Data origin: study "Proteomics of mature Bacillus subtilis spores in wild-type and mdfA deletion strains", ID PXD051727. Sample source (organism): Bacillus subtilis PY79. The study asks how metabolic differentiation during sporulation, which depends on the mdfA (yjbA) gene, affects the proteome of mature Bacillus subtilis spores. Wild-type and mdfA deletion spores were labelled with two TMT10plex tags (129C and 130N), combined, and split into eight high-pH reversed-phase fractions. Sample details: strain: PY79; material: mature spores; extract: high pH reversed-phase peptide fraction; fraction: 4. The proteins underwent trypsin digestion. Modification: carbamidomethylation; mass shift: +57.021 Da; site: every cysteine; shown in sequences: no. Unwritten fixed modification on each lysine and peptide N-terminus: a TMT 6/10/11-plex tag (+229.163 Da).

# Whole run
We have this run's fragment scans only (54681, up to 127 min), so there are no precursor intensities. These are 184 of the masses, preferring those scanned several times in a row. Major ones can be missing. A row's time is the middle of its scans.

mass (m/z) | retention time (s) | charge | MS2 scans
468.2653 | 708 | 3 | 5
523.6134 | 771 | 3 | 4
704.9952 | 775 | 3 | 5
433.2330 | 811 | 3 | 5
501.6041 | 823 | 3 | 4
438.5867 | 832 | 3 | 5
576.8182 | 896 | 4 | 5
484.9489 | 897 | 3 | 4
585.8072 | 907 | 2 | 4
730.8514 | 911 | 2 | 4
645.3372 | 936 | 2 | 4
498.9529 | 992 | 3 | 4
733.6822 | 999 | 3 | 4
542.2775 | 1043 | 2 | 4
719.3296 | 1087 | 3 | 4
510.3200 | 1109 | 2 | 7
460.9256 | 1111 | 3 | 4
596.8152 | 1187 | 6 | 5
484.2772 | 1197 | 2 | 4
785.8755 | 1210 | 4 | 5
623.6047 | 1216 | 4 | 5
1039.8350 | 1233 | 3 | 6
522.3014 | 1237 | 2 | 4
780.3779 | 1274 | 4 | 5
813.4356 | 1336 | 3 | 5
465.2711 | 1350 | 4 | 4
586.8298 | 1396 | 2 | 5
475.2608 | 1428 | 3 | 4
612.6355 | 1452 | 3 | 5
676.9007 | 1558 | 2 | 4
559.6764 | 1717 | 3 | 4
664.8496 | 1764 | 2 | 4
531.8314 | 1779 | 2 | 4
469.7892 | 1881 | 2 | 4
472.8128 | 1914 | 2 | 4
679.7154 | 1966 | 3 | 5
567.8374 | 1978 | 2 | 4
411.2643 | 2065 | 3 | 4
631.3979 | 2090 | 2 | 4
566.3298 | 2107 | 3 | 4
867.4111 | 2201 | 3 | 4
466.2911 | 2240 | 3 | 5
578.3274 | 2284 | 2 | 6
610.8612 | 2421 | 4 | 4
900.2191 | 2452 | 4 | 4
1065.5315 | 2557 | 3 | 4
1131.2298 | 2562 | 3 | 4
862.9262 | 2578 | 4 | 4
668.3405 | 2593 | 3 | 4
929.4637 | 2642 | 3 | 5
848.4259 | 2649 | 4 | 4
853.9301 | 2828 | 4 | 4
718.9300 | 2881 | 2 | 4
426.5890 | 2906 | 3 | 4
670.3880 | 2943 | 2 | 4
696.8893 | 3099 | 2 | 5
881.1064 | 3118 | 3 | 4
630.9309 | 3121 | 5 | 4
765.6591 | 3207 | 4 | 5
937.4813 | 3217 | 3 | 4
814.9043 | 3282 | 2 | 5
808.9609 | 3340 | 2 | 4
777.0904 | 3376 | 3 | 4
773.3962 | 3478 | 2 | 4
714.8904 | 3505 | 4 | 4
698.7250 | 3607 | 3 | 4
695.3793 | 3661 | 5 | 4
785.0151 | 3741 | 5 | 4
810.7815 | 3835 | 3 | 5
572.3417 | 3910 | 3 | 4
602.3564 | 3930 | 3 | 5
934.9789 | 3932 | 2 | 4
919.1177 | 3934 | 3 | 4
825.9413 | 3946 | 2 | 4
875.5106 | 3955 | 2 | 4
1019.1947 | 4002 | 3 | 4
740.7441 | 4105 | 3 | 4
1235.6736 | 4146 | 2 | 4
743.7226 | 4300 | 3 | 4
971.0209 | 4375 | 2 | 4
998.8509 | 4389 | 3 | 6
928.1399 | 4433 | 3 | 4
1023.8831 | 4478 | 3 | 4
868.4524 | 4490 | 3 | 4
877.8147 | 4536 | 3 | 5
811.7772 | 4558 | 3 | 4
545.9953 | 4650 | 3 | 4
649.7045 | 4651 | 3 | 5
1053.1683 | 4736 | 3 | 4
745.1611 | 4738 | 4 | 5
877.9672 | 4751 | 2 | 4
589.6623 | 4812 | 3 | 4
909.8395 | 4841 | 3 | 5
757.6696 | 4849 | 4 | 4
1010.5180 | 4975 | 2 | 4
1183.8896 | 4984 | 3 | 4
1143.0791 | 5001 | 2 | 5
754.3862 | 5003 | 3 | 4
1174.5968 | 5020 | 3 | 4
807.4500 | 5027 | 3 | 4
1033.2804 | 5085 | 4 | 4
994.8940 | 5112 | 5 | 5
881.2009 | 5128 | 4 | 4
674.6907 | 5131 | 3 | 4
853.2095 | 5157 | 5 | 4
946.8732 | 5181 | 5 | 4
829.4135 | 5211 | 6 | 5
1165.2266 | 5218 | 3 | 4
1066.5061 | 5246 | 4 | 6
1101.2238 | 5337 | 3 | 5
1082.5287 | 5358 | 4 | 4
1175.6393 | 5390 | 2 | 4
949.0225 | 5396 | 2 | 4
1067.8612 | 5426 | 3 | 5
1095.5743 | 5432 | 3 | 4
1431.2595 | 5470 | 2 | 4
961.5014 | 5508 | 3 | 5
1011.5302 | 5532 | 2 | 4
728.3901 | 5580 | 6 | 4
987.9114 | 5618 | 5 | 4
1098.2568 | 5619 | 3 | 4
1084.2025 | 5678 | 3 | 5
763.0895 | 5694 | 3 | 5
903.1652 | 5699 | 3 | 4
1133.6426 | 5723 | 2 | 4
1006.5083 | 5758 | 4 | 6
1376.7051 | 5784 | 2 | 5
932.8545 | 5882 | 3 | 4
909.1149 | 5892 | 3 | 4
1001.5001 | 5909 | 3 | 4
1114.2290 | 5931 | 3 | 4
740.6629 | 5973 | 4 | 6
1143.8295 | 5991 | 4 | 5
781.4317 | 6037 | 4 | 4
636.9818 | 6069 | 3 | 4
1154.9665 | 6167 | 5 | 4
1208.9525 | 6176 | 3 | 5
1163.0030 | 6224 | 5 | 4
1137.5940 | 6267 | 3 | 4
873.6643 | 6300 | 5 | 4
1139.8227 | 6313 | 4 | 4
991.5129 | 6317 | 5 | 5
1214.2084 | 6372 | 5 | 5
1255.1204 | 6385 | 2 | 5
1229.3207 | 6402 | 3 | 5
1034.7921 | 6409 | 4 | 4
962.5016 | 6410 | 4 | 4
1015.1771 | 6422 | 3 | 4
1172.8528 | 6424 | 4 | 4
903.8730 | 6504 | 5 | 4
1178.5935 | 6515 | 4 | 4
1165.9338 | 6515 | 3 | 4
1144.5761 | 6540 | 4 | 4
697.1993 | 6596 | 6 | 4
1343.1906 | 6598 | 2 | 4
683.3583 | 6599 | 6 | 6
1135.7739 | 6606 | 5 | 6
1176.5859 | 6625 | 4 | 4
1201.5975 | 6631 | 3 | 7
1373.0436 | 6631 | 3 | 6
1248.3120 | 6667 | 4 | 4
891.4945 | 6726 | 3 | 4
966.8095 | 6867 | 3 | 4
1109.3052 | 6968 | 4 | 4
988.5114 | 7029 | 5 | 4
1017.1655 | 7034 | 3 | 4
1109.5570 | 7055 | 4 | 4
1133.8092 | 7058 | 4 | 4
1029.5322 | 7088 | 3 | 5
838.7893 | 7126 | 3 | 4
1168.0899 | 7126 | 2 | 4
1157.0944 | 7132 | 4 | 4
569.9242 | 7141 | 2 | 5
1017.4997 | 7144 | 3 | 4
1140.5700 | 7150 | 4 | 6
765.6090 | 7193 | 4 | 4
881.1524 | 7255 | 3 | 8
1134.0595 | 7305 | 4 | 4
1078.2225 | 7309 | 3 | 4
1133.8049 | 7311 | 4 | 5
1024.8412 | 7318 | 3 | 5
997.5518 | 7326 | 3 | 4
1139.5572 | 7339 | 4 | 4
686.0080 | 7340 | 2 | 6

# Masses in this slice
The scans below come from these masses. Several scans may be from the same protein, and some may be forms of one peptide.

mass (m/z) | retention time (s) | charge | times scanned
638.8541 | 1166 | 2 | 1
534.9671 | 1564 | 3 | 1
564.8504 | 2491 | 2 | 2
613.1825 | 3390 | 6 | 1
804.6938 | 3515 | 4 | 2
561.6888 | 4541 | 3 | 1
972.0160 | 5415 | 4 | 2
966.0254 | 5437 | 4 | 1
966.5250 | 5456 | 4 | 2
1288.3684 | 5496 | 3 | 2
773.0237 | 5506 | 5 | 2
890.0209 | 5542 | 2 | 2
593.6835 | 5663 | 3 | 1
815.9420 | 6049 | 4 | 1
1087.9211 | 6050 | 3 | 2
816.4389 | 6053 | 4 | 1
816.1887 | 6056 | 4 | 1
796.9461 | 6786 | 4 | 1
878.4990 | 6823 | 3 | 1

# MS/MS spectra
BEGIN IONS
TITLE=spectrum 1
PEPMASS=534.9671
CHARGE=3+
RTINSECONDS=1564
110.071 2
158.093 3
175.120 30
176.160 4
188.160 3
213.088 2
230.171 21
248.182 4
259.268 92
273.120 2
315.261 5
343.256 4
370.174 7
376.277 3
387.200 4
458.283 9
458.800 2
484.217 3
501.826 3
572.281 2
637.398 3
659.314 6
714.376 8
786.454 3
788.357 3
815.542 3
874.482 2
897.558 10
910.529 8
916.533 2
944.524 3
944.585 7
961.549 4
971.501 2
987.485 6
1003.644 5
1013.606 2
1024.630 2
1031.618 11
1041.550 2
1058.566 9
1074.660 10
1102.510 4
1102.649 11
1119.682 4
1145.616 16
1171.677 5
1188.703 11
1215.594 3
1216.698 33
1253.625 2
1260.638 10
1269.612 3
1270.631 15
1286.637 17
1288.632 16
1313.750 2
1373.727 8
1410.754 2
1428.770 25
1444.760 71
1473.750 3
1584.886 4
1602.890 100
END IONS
Candidates, best first: {"IDKESANPDR": "high"}
Source protein: Translation initiation factor IF-2 (infB, P17889)
Assignments:
  175.120 y1
  387.200 y3
  572.281 y5
  659.314 y6
  788.357 y7
  1145.616 y8
  1260.638 y9
  343.256 b1
  458.283 b2
  815.542 b3
  944.585 b4
  1031.618 b5
  1102.649 b6
  1216.698 b7
  1313.750 b8
  1428.770 b9
  158.093 y1-NH3
  273.120 y2-NH3
  370.174 y3-NH3
  484.217 y4-NH3
  1013.606 b5-H2O
  315.261 a1
  1074.660 a6
  1188.703 a7
  1602.890 precursor
  230.171 tag ion

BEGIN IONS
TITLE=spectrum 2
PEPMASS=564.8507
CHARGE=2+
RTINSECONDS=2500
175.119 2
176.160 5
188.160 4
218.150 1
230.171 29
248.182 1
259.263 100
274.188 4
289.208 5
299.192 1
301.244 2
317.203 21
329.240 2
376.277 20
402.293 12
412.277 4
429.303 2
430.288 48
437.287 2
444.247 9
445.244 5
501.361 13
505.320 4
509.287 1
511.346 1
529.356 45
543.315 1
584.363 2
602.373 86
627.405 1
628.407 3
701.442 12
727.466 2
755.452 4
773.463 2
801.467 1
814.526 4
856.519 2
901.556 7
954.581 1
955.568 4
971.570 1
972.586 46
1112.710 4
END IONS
Candidates, best first: {"VIGQVEVR": "fairly high"}
Source protein: Translation initiation factor IF-2 (infB, P17889)
Assignments:
  175.119 y1
  274.188 y2
  329.240 b1
  627.405 b4
  954.581 b7
  301.244 a1
  230.171 tag ion

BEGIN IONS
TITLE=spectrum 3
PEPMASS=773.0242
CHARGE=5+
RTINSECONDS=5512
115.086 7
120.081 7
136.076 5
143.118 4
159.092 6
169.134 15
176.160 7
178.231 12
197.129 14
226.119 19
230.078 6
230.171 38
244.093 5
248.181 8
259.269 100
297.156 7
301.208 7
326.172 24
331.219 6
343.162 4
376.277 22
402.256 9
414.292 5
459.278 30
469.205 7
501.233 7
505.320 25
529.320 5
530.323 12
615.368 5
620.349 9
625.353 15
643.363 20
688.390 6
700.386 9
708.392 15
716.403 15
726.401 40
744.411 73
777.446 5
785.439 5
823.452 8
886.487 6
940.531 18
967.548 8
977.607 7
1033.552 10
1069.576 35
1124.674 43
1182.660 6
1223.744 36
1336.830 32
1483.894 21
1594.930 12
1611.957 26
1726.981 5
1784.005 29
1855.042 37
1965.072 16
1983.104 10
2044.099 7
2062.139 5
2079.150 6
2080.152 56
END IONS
Candidates, best first: {"TAGPSTPVEITGLNDVPQAGDQFLVFKDEK": "high"}
Source protein: Translation initiation factor IF-2 (infB, P17889)
Assignments:
  376.277 y1
  505.320 y2
  620.349 y3
  977.607 y4
  1124.674 y5
  1223.744 y6
  1336.830 y7
  1483.894 y8
  1611.957 y9
  1726.981 y10
  1784.005 y11
  1855.042 y12
  1983.104 y13
  2080.152 y14
  331.219 b1
  402.256 b2
  459.278 b3
  643.363 b5
  744.411 b6
  940.531 b8
  1069.576 b9
  1182.660 b10
  1594.930 y9-NH3
  2062.139 y14-H2O
  625.353 b5-H2O
  726.401 b6-H2O
  823.452 b7-H2O
  615.368 a5
  169.134 int(PV-CO)
  197.129 int(PV)
  226.119 int(PQ)
  230.078 int(ND)
  244.093 int(DQ)
  297.156 int(PQA)
  326.172 int(PVE)
  343.162 int(LND)
  469.205 int(PQAGD)
  120.081 imm(F)
  230.171 tag ion

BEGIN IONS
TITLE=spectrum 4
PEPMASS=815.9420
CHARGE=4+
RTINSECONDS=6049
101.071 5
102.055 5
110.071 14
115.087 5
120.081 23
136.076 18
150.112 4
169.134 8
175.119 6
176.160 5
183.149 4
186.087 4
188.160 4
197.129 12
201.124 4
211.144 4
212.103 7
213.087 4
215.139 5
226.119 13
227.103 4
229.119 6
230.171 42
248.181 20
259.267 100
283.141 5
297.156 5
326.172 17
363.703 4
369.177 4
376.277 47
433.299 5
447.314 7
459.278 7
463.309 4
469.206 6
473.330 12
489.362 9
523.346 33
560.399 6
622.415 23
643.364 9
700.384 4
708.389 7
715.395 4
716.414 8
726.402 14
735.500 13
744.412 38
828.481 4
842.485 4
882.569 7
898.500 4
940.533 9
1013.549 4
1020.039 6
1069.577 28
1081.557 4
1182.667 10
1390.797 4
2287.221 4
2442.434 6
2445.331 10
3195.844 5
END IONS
Against scan 3, the neutral mass is about 600.35 Da lighter. Shared peaks include that scan's b3, b5, b6, b8, b9, b10 and y1.
Candidates, best first: {"TAGPSTPVEITGLN(+0.98)DVPQAGDQFLVFK": "low", "TAGPSTPVEITGLNDVPQAGDQ(+0.98)FLVFK": "very low", "TAGPSTPVEITGLNDVPQAGDQFLVFK isolated at M+1": "very low", "TAGPSTPVEITGLNDVPQ(+0.98)AGDQFLVFK": "very low"}
Source protein: Translation initiation factor IF-2 (infB, P17889)
Assignments (best match):
  376.277 y1
  523.346 y2
  622.415 y3
  735.500 y4
  882.569 y5
  459.278 b3
  643.364 b5
  744.412 b6
  940.533 b8
  1069.577 b9
  1182.667 b10
  726.402 b6-H2O
  716.414 a6
  226.119 int(AGP)
  297.156 int(PQA)
  326.172 int(PVE)
  469.206 int(PQAGD)
  101.071 imm(Q)
  102.055 imm(E)
  120.081 imm(F)
  230.171 tag ion

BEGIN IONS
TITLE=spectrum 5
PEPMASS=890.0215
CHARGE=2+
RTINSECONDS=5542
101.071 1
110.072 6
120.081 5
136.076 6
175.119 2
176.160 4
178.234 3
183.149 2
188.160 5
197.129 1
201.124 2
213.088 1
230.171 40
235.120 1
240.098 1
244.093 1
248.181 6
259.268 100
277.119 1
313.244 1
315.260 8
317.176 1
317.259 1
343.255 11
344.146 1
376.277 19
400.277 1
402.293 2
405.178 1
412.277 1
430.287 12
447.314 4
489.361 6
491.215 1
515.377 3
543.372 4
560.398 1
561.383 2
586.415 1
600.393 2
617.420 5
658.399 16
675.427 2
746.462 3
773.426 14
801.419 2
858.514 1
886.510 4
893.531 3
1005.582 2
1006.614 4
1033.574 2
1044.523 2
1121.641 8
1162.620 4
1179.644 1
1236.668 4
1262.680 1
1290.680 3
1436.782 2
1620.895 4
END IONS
Candidates, best first: {"LSLDDLFEQIK": "high"}
Source protein: Translation initiation factor IF-2 (infB, P17889)
Assignments:
  376.277 y1
  489.361 y2
  617.420 y3
  746.462 y4
  893.531 y5
  1006.614 y6
  1121.641 y7
  1236.668 y8
  1436.782 y10
  343.255 b1
  430.287 b2
  543.372 b3
  658.399 b4
  773.426 b5
  886.510 b6
  1033.574 b7
  1162.620 b8
  1290.680 b9
  600.393 y3-NH3
  412.277 b2-H2O
  315.260 a1
  402.293 a2
  515.377 a3
  858.514 a6
  1005.582 a7
  1262.680 a9
  201.124 int(SL)
  277.119 int(FE)
  344.146 int(LDD)
  405.178 int(FEQ)
  491.215 int(DDLF)
  101.071 imm(Q)
  120.081 imm(F)
  230.171 tag ion

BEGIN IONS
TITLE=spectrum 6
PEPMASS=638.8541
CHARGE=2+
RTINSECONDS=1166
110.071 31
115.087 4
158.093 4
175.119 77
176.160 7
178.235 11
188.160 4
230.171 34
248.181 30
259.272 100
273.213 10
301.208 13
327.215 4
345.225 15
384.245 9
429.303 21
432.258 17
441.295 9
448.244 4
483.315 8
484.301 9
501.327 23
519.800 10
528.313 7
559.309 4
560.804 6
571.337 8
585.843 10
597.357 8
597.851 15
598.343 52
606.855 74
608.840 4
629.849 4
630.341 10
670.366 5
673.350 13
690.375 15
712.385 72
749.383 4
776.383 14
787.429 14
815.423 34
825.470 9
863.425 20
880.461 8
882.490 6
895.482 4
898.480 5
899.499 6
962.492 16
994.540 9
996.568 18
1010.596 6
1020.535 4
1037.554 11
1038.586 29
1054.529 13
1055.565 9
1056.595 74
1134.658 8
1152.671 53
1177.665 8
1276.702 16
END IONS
Candidates, best first: {"AM(+15.99)VNDIGRR": "fairly high"}
Source protein: Translation initiation factor IF-2 (infB, P17889)
Assignments:
  175.119 y1
  501.327 y4
  301.208 b1
  448.244 b2
  776.383 b5
  158.093 y1-NH3
  483.315 y4-H2O
  484.301 y4-NH3
  598.343 y5-H2O
  712.385 y6-H2O
  384.245 b2-CH4SO
  597.357 b4-CH4SO
  825.470 b6-CH4SO
  882.490 b7-CH4SO
  1038.586 b8-CH4SO
  273.213 a1
  606.855 precursor-CH4SO(2+)
  629.849 precursor-H2O(2+)
  630.341 precursor-NH3(2+)
  1276.702 precursor
  327.215 int(IGR)
  230.171 tag ion

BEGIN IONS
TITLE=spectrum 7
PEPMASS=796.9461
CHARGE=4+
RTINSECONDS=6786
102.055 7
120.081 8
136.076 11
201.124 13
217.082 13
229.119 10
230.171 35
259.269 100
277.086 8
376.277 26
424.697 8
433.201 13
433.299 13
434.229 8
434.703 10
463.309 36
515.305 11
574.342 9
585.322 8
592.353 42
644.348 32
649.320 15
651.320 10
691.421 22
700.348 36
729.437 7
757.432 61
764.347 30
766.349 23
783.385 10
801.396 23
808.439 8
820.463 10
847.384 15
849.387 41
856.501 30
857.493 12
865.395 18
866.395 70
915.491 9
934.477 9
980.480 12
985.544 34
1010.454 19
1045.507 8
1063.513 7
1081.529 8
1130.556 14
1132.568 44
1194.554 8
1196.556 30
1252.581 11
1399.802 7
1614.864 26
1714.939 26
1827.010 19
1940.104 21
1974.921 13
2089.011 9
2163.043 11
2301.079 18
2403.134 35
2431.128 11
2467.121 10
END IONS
Candidates, best first: {"GIDELVEM(+15.99)ILLVSEVEELKANPNR": "fairly high"}
Source protein: Translation initiation factor IF-2 (infB, P17889)
Assignments:
  1614.864 y12
  1827.010 y14
  1940.104 y15
  515.305 b3
  644.348 b4
  757.432 b5
  856.501 b6
  985.544 b7
  729.437 a5
  102.055 imm(E)
  230.171 tag ion

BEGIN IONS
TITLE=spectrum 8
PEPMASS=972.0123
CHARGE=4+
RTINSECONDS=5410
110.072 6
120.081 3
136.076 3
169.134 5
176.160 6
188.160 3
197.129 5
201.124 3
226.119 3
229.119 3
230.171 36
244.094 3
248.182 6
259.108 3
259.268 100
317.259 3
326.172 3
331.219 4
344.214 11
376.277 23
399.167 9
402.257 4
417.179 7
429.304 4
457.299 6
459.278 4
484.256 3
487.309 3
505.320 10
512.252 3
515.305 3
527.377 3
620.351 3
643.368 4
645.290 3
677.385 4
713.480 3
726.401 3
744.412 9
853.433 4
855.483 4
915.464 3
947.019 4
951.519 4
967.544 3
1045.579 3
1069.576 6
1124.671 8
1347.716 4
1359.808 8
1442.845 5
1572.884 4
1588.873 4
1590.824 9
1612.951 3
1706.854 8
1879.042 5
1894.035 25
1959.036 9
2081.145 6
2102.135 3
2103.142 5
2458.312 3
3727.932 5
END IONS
Candidates, best first: {"TAGPSTPVEITGLNDVPQAGDQFLVFKDEK, carrying an aluminium ion in place of three protons (+23.958 Da) at an undetermined site": "low"}
Source protein: Translation initiation factor IF-2 (infB, P17889), if the peptide is right
Assignments:
  376.277 y1
  505.320 y2
  620.351 y3
  1124.671 y5
  331.219 b1
  402.257 b2
  459.278 b3
  643.368 b5
  744.412 b6
  1069.576 b9
  1706.854 b15
  487.309 y2-H2O
  855.483 y10-NH3(2+)
  726.401 b6-H2O
  226.119 int(AGP)
  244.094 int(AGD)
  326.172 int(PVE)
  120.081 imm(F)
  230.171 tag ion

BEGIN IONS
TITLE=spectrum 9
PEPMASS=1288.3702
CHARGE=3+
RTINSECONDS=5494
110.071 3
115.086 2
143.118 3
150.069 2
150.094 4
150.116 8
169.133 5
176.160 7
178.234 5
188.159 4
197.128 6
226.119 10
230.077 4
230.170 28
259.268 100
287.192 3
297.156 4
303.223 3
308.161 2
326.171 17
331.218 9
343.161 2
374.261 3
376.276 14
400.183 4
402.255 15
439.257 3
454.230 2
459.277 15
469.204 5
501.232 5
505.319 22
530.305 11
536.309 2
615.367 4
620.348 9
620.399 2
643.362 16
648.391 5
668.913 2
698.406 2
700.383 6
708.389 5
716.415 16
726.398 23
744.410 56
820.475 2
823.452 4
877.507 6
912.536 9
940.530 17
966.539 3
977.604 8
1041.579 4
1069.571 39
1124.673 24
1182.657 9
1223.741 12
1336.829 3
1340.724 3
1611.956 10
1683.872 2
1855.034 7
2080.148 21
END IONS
Candidates, best first: {"TAGPSTPVEITGLNDVPQAGDQFLVFKDEK isolated at M+2": "medium", "TAGPSTPVEITGLN(+0.98)DVPQAGDQFLVFKDEK isolated at M+1": "very low"}
Source protein: Translation initiation factor IF-2 (infB, P17889)
Assignments (best match):
  376.276 y1
  505.319 y2
  620.348 y3
  977.604 y4
  1124.673 y5
  1223.741 y6
  1336.829 y7
  668.913 y7(2+)
  1611.956 y9
  1855.034 y12
  2080.148 y14
  331.218 b1
  402.255 b2
  459.277 b3
  643.362 b5
  744.410 b6
  940.530 b8
  1069.571 b9
  1182.657 b10
  1340.724 b12
  726.398 b6-H2O
  823.452 b7-H2O
  303.223 a1
  374.261 a2
  615.367 a5
  716.415 a6
  912.536 a8
  1041.579 a9
  169.133 int(PV-CO)
  197.128 int(PV)
  226.119 int(PQ)
  230.077 int(ND)
  297.156 int(PQA)
  308.161 int(PVE-H2O)
  326.171 int(PVE)
  343.161 int(LND)
  400.183 int(GLND)
  439.257 int(PVEI)
  469.204 int(PQAGD)
  230.170 tag ion

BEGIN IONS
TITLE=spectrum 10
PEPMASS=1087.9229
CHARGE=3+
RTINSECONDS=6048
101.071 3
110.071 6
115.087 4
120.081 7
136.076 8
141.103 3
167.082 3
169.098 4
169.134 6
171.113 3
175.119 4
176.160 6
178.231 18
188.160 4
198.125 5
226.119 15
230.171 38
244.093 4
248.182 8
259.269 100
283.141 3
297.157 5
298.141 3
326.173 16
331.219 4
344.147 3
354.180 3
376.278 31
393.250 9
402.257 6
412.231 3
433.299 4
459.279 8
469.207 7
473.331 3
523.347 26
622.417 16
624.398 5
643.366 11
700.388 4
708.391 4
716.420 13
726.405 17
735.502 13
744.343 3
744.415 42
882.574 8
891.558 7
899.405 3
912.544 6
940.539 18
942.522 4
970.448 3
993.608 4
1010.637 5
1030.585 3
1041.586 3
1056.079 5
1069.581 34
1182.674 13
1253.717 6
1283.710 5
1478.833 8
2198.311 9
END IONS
Candidates, best first: {"TAGPSTPVEITGLN(+0.98)DVPQAGDQFLVFK isolated at M+1": "low", "TAGPSTPVEITGLNDVPQAGDQFLVFK isolated at M+2": "very low"}
Source protein: Translation initiation factor IF-2 (infB, P17889)
Assignments (best match):
  376.278 y1
  523.347 y2
  622.417 y3
  735.502 y4
  882.574 y5
  1010.637 y6
  1253.717 y9
  1478.833 y11
  331.219 b1
  402.257 b2
  459.279 b3
  643.366 b5
  744.415 b6
  940.539 b8
  1069.581 b9
  1182.674 b10
  1283.710 b11
  993.608 y6-NH3
  726.405 b6-H2O
  716.420 a6
  912.544 a8
  1041.586 a9
  171.113 int(GL)
  198.125 int(PQ-CO)
  226.119 int(PQ)
  244.093 int(DQ)
  297.157 int(PQA)
  326.173 int(PVE)
  344.147 int(LN(+0.98)D)
  354.180 int(PQAG)
  469.207 int(PQAGD)
  101.071 imm(Q)
  120.081 imm(F)
  230.171 tag ion

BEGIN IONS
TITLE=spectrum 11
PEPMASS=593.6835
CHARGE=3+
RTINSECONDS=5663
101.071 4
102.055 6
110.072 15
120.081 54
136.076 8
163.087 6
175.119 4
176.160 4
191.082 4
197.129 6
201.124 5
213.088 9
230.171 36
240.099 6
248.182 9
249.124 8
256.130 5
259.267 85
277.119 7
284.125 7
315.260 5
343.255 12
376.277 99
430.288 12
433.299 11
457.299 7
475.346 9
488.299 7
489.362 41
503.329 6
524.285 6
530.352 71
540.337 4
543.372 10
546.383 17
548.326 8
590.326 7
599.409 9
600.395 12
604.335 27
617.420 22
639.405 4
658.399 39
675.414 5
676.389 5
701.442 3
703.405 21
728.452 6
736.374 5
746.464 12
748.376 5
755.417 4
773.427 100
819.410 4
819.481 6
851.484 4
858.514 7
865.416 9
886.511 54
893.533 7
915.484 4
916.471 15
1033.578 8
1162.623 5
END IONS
Same neutral mass as scan 5, in a different charge state, but 2 min later. The peaks in common include that scan's b6, b7, b8, y1, y2, y3, y4 and y5.
Candidates, best first: {"LSLDDLFEQIK": "high"}
Source protein: Translation initiation factor IF-2 (infB, P17889)
Assignments:
  376.277 y1
  489.362 y2
  617.420 y3
  746.464 y4
  893.533 y5
  343.255 b1
  430.288 b2
  543.372 b3
  658.399 b4
  773.427 b5
  886.511 b6
  1033.578 b7
  1162.623 b8
  599.409 y3-H2O
  600.395 y3-NH3
  728.452 y4-H2O
  755.417 b5-H2O
  315.260 a1
  858.514 a6
  201.124 int(SL)
  249.124 int(FE-CO)
  277.119 int(FE)
  101.071 imm(Q)
  102.055 imm(E)
  120.081 imm(F)
  230.171 tag ion

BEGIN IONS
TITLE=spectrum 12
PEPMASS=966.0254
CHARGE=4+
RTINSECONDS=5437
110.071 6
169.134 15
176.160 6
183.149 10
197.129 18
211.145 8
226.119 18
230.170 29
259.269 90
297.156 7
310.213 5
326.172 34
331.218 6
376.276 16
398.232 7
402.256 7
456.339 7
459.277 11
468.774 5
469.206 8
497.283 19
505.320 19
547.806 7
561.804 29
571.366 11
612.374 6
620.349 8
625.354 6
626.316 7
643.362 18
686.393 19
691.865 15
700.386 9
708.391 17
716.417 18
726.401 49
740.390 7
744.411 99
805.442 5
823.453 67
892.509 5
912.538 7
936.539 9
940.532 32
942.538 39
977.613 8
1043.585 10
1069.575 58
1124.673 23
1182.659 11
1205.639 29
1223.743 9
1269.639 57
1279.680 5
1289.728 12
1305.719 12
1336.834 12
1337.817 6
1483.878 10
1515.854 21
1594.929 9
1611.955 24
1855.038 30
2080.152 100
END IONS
Same neutral mass as scan 3, in a different charge state. The peaks in common include that scan's y3, y4, y5, y6, y7, y9, y12 and y14.
Candidates, best first: {"TAGPSTPVEITGLNDVPQAGDQFLVFKDEK": "high"}
Source protein: Translation initiation factor IF-2 (infB, P17889)
Assignments:
  376.276 y1
  505.320 y2
  620.349 y3
  977.613 y4
  1124.673 y5
  1223.743 y6
  612.374 y6(2+)
  1336.834 y7
  1611.955 y9
  892.509 y11(2+)
  1855.038 y12
  2080.152 y14
  331.218 b1
  402.256 b2
  459.277 b3
  643.362 b5
  744.411 b6
  940.532 b8
  1069.575 b9
  1182.659 b10
  1594.929 y9-NH3
  625.354 b5-H2O
  726.401 b6-H2O
  823.453 b7-H2O
  716.417 a6
  912.538 a8
  169.134 int(PV-CO)
  197.129 int(PV)
  226.119 int(PQ)
  297.156 int(PQA)
  326.172 int(PVE)
  469.206 int(PQAGD)
  230.170 tag ion

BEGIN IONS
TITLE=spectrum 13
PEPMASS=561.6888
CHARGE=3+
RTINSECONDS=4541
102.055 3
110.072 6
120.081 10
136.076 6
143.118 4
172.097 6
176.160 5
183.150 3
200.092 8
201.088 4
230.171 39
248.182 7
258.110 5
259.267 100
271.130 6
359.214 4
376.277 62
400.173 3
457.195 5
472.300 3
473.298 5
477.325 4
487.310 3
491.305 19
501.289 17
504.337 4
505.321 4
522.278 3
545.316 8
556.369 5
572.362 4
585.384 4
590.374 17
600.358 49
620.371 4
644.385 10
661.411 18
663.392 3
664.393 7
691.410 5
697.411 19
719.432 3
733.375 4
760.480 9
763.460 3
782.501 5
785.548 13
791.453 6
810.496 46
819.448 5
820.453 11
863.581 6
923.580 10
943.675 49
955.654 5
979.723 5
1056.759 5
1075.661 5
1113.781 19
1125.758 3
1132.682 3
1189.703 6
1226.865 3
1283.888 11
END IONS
Candidates, best first: {"AAEVPIIVAVN(+0.98)K": "high"}
Source protein: Translation initiation factor IF-2 (infB, P17889)
Assignments:
  376.277 y1
  491.305 y2
  590.374 y3
  661.411 y4
  760.480 y5
  501.289 b3
  600.358 b4
  697.411 b5
  810.496 b6
  923.580 b7
  572.362 y3-H2O
  644.385 y4-NH3
  473.298 a3
  782.501 a6
  102.055 imm(E)
  230.171 tag ion

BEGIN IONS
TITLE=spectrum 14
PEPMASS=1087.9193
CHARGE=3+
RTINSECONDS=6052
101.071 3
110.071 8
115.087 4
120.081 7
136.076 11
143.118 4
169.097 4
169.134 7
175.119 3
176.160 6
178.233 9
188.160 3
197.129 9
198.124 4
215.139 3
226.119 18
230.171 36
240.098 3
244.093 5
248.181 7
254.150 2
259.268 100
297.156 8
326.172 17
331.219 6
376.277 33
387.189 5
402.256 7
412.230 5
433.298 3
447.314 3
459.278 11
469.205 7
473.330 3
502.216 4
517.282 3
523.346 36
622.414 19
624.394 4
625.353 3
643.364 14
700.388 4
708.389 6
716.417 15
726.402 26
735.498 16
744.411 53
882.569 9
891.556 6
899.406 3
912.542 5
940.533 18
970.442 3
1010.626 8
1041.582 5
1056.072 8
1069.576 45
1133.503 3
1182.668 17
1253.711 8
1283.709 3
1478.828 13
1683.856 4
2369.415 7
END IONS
Candidates, best first: {"TAGPSTPVEITGLN(+0.98)DVPQAGDQFLVFK isolated at M+1": "fairly high"}
Source protein: Translation initiation factor IF-2 (infB, P17889)
Assignments:
  376.277 y1
  523.346 y2
  622.414 y3
  735.498 y4
  882.569 y5
  1010.626 y6
  1253.711 y9
  1478.828 y11
  331.219 b1
  402.256 b2
  459.278 b3
  643.364 b5
  744.411 b6
  940.533 b8
  1069.576 b9
  1182.668 b10
  1283.709 b11
  1683.856 b15
  625.353 b5-H2O
  726.402 b6-H2O
  716.417 a6
  912.542 a8
  1041.582 a9
  169.134 int(PV-CO)
  197.129 int(PV)
  198.124 int(PQ-CO)
  215.139 int(IT)
  226.119 int(PQ)
  244.093 int(DQ)
  297.156 int(PQA)
  326.172 int(PVE)
  387.189 int(TGLN(+0.98))
  469.205 int(PQAGD)
  101.071 imm(Q)
  120.081 imm(F)
  230.171 tag ion

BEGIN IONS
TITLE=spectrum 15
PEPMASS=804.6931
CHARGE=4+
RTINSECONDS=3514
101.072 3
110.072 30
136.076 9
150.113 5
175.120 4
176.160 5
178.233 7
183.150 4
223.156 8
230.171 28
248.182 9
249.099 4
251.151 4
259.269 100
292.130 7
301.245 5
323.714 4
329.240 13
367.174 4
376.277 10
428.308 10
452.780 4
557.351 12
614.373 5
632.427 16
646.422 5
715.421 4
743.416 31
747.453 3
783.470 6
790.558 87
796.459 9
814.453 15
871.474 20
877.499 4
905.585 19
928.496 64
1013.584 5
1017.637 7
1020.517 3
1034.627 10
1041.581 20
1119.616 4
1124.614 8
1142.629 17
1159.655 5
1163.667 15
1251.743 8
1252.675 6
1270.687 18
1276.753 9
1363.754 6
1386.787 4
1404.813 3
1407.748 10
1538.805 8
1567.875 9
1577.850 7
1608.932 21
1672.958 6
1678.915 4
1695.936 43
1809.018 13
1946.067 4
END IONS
Candidates, best first: {"VVEGEAGGITQHIGAYQIEEN(+0.98)GKK": "high"}
Source protein: Translation initiation factor IF-2 (infB, P17889)
Assignments:
  376.277 y1
  790.558 y3
  905.585 y4
  1034.627 y5
  1163.667 y6
  1276.753 y7
  1404.813 y8
  1567.875 y9
  1695.936 y11
  1809.018 y12
  1946.067 y13
  329.240 b1
  428.308 b2
  557.351 b3
  614.373 b4
  743.416 b5
  814.453 b6
  871.474 b7
  928.496 b8
  1041.581 b9
  1142.629 b10
  1270.687 b11
  1407.748 b12
  1577.850 b14
  1678.915 y11-NH3
  1124.614 b10-H2O
  1252.675 b11-H2O
  301.245 a1
  715.421 a5
  1013.584 a9
  223.156 int(HI-CO)
  251.151 int(HI)
  292.130 int(YQ)
  367.174 int(TQH)
  101.072 imm(Q)
  110.072 imm(H)
  136.076 imm(Y)
  230.171 tag ion

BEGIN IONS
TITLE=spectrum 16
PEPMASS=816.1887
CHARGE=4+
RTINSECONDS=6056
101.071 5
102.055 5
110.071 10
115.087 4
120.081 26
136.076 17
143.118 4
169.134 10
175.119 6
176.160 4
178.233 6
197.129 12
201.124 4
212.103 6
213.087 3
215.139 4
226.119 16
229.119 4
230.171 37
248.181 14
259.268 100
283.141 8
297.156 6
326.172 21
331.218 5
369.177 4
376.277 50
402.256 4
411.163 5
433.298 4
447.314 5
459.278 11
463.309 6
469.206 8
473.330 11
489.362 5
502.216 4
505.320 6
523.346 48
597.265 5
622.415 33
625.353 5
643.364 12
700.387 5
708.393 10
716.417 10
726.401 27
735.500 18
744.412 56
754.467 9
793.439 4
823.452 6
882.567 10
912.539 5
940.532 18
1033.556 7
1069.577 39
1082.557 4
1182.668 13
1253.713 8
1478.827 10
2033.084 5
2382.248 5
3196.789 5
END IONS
Candidates, best first: {"TAGPSTPVEITGLN(+0.98)DVPQAGDQFLVFK isolated at M+1": "fairly high"}
Source protein: Translation initiation factor IF-2 (infB, P17889)
Assignments:
  376.277 y1
  523.346 y2
  622.415 y3
  735.500 y4
  882.567 y5
  1253.713 y9
  1478.827 y11
  331.218 b1
  402.256 b2
  459.278 b3
  643.364 b5
  744.412 b6
  940.532 b8
  1069.577 b9
  1182.668 b10
  625.353 b5-H2O
  726.401 b6-H2O
  823.452 b7-H2O
  716.417 a6
  912.539 a8
  169.134 int(PV-CO)
  197.129 int(PV)
  201.124 int(VE-CO)
  215.139 int(IT)
  226.119 int(PQ)
  229.119 int(VE)
  297.156 int(PQA)
  326.172 int(PVE)
  469.206 int(PQAGD)
  597.265 int(PQAGDQ)
  101.071 imm(Q)
  102.055 imm(E)
  120.081 imm(F)
  230.171 tag ion

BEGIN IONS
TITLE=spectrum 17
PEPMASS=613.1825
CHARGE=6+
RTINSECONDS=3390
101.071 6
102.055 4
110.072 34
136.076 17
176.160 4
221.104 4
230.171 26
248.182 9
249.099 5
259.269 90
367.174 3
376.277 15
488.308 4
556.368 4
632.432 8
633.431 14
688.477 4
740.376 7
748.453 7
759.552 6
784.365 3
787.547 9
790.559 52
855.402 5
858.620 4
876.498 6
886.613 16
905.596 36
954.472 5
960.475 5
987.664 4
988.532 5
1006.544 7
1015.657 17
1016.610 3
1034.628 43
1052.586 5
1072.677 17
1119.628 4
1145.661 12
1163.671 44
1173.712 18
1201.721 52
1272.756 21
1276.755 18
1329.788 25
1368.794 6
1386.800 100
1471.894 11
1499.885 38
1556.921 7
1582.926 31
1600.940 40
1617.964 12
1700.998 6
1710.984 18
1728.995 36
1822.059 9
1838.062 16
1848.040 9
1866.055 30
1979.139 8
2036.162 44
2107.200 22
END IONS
Against scan 15, the neutral mass is about 458.31 Da heavier. The peaks in common include that scan's y1, y3, y5, y6 and y7. Shifted by that mass: that scan's b1 to 787.547 (b3 here), b2 to 886.613 (b4 here), b3 to 1015.657 (b5 here), b4 to 1072.677 (b6 here), b5 to 1201.721 (b7 here).
Candidates, best first: {"TKVVEGEAGGITQHIGAYQIEEN(+0.98)GKK": "high"}
Source protein: Translation initiation factor IF-2 (infB, P17889)
Assignments:
  376.277 y1
  790.559 y3
  1034.628 y5
  1163.671 y6
  1276.755 y7
  688.477 b2
  787.547 b3
  886.613 b4
  1015.657 b5
  1072.677 b6
  1201.721 b7
  1272.756 b8
  1329.788 b9
  1386.800 b10
  1499.885 b11
  1600.940 b12
  1728.995 b13
  1866.055 b14
  1979.139 b15
  2036.162 b16
  2107.200 b17
  1016.610 y5-H2O
  1145.661 y6-H2O
  1368.794 b10-H2O
  1582.926 b12-H2O
  1710.984 b13-H2O
  1848.040 b14-H2O
  759.552 a3
  858.620 a4
  987.664 a5
  1471.894 a11
  1700.998 a13
  1838.062 a14
  367.174 int(TQH)
  101.071 imm(Q)
  102.055 imm(E)
  110.072 imm(H)
  136.076 imm(Y)
  230.171 tag ion

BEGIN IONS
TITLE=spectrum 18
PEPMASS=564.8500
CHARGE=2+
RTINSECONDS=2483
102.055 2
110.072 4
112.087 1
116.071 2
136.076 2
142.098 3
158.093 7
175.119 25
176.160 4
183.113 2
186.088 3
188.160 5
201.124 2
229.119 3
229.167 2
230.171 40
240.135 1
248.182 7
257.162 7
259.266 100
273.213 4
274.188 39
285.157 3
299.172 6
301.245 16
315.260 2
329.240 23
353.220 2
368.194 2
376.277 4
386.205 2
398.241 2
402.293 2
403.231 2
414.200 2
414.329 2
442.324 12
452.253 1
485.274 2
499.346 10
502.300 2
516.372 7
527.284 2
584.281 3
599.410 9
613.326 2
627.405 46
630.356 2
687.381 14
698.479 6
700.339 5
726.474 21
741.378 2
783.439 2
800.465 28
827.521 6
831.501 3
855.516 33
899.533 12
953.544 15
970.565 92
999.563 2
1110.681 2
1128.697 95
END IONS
Same precursor as scan 2 and at about the same time. Shared peaks include that scan's b1, b4, y1 and y2.
Candidates, best first: {"VIGQVEVR": "high"}
Source protein: Translation initiation factor IF-2 (infB, P17889)
Assignments:
  175.119 y1
  274.188 y2
  403.231 y3
  502.300 y4
  630.356 y5
  687.381 y6
  800.465 y7
  329.240 b1
  442.324 b2
  499.346 b3
  627.405 b4
  726.474 b5
  855.516 b6
  158.093 y1-NH3
  257.162 y2-NH3
  386.205 y3-NH3
  485.274 y4-NH3
  783.439 y7-NH3
  301.245 a1
  414.329 a2
  599.410 a4
  698.479 a5
  827.521 a6
  1128.697 precursor
  285.157 int(GQV)
  299.172 int(IGQ)
  398.241 int(IGQV)
  414.200 int(GQVE)
  102.055 imm(E)
  112.087 imm(R-NH3)
  230.171 tag ion

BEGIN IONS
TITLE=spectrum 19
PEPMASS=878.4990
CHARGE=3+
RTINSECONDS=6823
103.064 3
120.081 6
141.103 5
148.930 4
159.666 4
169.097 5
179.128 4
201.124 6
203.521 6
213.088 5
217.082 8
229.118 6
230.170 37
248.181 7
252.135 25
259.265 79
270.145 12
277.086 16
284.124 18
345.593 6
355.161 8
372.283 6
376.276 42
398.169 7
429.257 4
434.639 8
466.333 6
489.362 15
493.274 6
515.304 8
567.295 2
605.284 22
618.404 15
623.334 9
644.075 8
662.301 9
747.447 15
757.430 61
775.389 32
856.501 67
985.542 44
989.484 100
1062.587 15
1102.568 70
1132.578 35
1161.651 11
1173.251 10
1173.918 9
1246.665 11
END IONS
Candidates, best first: {"GIDELVEM(+15.99)ILLVSEVEELK isolated at M+1": "high"}
Source protein: Translation initiation factor IF-2 (infB, P17889)
Assignments:
  376.276 y1
  489.362 y2
  618.404 y3
  747.447 y4
  1062.587 y7
  1161.651 y8
  515.304 b3
  757.430 b5
  856.501 b6
  985.542 b7
  1132.578 b8
  372.283 a2
  230.170 tag ion

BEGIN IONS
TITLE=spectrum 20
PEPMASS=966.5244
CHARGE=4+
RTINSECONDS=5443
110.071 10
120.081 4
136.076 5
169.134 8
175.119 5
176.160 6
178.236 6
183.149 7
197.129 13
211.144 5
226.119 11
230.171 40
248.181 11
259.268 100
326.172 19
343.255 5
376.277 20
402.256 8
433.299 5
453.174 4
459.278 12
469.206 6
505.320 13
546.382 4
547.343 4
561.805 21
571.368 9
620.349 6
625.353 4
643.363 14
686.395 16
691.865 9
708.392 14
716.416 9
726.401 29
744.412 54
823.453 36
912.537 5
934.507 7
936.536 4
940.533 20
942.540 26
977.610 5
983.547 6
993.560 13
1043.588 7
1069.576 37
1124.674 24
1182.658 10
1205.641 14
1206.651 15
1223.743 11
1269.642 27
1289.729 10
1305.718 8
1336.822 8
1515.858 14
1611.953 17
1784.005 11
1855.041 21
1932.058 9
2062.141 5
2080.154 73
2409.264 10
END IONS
Candidates, best first: {"TAGPSTPVEITGLN(+0.98)DVPQAGDQFLVFKDEK isolated at M+1": "fairly high"}
Source protein: Translation initiation factor IF-2 (infB, P17889)
Assignments:
  376.277 y1
  505.320 y2
  620.349 y3
  977.610 y4
  1124.674 y5
  1223.743 y6
  1336.822 y7
  1611.953 y9
  1784.005 y11
  1855.041 y12
  2080.154 y14
  2409.264 y17
  402.256 b2
  459.278 b3
  643.363 b5
  744.412 b6
  940.533 b8
  1069.576 b9
  1182.658 b10
  983.547 y13-NH3(2+)
  2062.141 y14-H2O
  625.353 b5-H2O
  726.401 b6-H2O
  823.453 b7-H2O
  716.416 a6
  912.537 a8
  169.134 int(PV-CO)
  197.129 int(PV)
  226.119 int(PQ)
  326.172 int(PVE)
  469.206 int(PQAGD)
  120.081 imm(F)
  230.171 tag ion

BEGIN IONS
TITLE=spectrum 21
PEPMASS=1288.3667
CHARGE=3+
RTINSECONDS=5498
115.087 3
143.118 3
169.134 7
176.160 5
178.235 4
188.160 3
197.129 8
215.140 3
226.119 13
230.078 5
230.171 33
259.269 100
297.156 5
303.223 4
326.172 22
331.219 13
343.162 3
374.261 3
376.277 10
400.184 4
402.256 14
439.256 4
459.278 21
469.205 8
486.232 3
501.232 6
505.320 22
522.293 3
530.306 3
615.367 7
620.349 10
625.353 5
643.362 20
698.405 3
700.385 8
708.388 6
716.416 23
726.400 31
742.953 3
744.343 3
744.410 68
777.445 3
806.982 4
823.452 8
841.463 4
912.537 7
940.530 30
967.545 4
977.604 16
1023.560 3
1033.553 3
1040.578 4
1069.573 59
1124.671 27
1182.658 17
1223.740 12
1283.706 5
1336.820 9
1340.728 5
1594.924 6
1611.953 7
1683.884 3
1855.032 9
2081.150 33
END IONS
Candidates, best first: {"TAGPSTPVEITGLN(+0.98)DVPQAGDQFLVFKDEK isolated at M+1": "fairly high"}
Source protein: Translation initiation factor IF-2 (infB, P17889)
Assignments:
  376.277 y1
  505.320 y2
  620.349 y3
  977.604 y4
  1124.671 y5
  1223.740 y6
  1336.820 y7
  1611.953 y9
  1855.032 y12
  1040.578 y14(2+)
  331.219 b1
  402.256 b2
  459.278 b3
  643.362 b5
  744.410 b6
  841.463 b7
  940.530 b8
  1069.573 b9
  1182.658 b10
  1283.706 b11
  1340.728 b12
  1594.924 y9-NH3
  625.353 b5-H2O
  726.400 b6-H2O
  823.452 b7-H2O
  303.223 a1
  374.261 a2
  615.367 a5
  716.416 a6
  912.537 a8
  169.134 int(PV-CO)
  197.129 int(PV)
  215.140 int(IT)
  226.119 int(PQ)
  297.156 int(PQA)
  326.172 int(PVE)
  343.162 int(GPST)
  439.256 int(PVEI)
  469.205 int(PQAGD)
  230.171 tag ion

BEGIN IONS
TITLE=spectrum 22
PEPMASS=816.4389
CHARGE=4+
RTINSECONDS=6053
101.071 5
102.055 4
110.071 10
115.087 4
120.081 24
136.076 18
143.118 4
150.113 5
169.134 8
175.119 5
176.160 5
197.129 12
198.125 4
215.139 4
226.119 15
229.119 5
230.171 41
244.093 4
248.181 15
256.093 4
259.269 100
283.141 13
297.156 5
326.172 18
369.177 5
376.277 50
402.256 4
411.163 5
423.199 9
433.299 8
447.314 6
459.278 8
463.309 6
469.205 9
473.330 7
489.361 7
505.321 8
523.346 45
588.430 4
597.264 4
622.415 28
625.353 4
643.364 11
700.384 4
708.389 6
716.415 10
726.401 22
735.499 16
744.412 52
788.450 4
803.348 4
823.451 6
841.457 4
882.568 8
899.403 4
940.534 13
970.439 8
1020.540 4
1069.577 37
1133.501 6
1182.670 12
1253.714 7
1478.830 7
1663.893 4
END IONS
Candidates, best first: {"TAGPSTPVEITGLN(+0.98)DVPQAGDQFLVFK isolated at M+2": "medium", "TAGPSTPVEITGLNDVPQAGDQFLVFK isolated at M+3": "very low"}
Source protein: Translation initiation factor IF-2 (infB, P17889)
Assignments (best match):
  376.277 y1
  523.346 y2
  622.415 y3
  735.499 y4
  882.568 y5
  1253.714 y9
  1478.830 y11
  402.256 b2
  459.278 b3
  643.364 b5
  744.412 b6
  841.457 b7
  940.534 b8
  1069.577 b9
  1182.670 b10
  625.353 b5-H2O
  726.401 b6-H2O
  823.451 b7-H2O
  716.415 a6
  169.134 int(PV-CO)
  197.129 int(PV)
  198.125 int(PQ-CO)
  215.139 int(IT)
  226.119 int(PQ)
  229.119 int(VE)
  244.093 int(DQ)
  297.156 int(PQA)
  326.172 int(PVE)
  469.205 int(PQAGD)
  597.264 int(PQAGDQ)
  101.071 imm(Q)
  102.055 imm(E)
  120.081 imm(F)
  230.171 tag ion

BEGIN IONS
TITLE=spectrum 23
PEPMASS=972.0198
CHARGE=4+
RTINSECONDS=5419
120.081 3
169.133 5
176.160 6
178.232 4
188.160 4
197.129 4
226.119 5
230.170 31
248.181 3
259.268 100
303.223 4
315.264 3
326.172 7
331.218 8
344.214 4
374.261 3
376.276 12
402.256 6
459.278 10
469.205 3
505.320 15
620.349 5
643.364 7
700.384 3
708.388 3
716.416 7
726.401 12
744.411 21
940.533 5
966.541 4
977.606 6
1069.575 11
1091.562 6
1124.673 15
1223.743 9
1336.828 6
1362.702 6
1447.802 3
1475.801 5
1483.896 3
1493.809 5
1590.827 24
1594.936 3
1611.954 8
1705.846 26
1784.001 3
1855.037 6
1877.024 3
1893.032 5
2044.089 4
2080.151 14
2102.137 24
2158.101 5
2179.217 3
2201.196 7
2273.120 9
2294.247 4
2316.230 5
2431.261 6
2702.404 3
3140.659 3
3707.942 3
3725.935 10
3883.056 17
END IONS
Against scan 3, the neutral mass is about 23.97 Da heavier. Recurring here: scan 3's y5, y6, y7, y8, y9, y11, y12 and y14.
Candidates, best first: {"TAGPSTPVEITGLNDVPQAGDQFLVFKDEK plus an aluminium ion in place of three protons (+23.958 Da), site not determined": "fairly high"}
Source protein: Translation initiation factor IF-2 (infB, P17889)
Assignments:
  376.276 y1
  505.320 y2
  620.349 y3
  977.606 y4
  1124.673 y5
  1223.743 y6
  1336.828 y7
  1483.896 y8
  1611.954 y9
  1784.001 y11
  1855.037 y12
  2080.151 y14
  2179.217 y15
  331.218 b1
  402.256 b2
  459.278 b3
  643.364 b5
  744.411 b6
  940.533 b8
  1069.575 b9
  1594.936 y9-NH3
  726.401 b6-H2O
  303.223 a1
  374.261 a2
  716.416 a6
  226.119 int(AGP)
  326.172 int(PVE)
  469.205 int(PQAGD)
  120.081 imm(F)
  230.170 tag ion

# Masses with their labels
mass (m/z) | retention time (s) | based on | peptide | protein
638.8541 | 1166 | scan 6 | AM(+15.99)VNDIGRR | infB
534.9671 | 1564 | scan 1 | IDKESANPDR | infB
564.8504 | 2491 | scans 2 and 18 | VIGQVEVR | infB
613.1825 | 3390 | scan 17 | TKVVEGEAGGITQHIGAYQIEEN(+0.98)GKK | infB
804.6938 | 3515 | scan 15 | VVEGEAGGITQHIGAYQIEEN(+0.98)GKK | infB
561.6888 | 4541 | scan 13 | AAEVPIIVAVN(+0.98)K | infB
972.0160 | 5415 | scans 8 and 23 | TAGPSTPVEITGLNDVPQAGDQFLVFKDEK with an aluminium ion in place of three protons (+23.958 Da) (unlocalised) | infB
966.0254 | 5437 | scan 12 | TAGPSTPVEITGLNDVPQAGDQFLVFKDEK | infB
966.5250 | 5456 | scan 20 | TAGPSTPVEITGLN(+0.98)DVPQAGDQFLVFKDEK isolated at M+1 | infB
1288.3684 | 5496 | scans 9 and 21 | TAGPSTPVEITGLN(+0.98)DVPQAGDQFLVFKDEK isolated at M+1 | infB
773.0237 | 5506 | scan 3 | TAGPSTPVEITGLNDVPQAGDQFLVFKDEK | infB
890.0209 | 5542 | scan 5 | LSLDDLFEQIK | infB
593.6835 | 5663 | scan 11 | LSLDDLFEQIK | infB
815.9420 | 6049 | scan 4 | TAGPSTPVEITGLN(+0.98)DVPQAGDQFLVFK (uncertain) | infB
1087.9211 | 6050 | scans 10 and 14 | TAGPSTPVEITGLN(+0.98)DVPQAGDQFLVFK isolated at M+1 | infB
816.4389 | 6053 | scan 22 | TAGPSTPVEITGLN(+0.98)DVPQAGDQFLVFK isolated at M+2 (uncertain) | infB
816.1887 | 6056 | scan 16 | TAGPSTPVEITGLN(+0.98)DVPQAGDQFLVFK isolated at M+1 | infB
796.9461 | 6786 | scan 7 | GIDELVEM(+15.99)ILLVSEVEELKANPNR | infB
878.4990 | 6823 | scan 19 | GIDELVEM(+15.99)ILLVSEVEELK isolated at M+1 | infB

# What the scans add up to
- Scans 1, 2, 3, 4, 5, 6, 7, 9, 10, 11, 12, 13, 14, 15, 16, 17, 18, 19, 20, 21, 22 and 23: 11 peptides of Translation initiation factor IF-2 (infB, P17889). These scans cover residues 242-267, 316-337, 368-391, 436-444, 447-476, 500-510 and 622-629 of its 716 residues. Scan 8 may belong here too.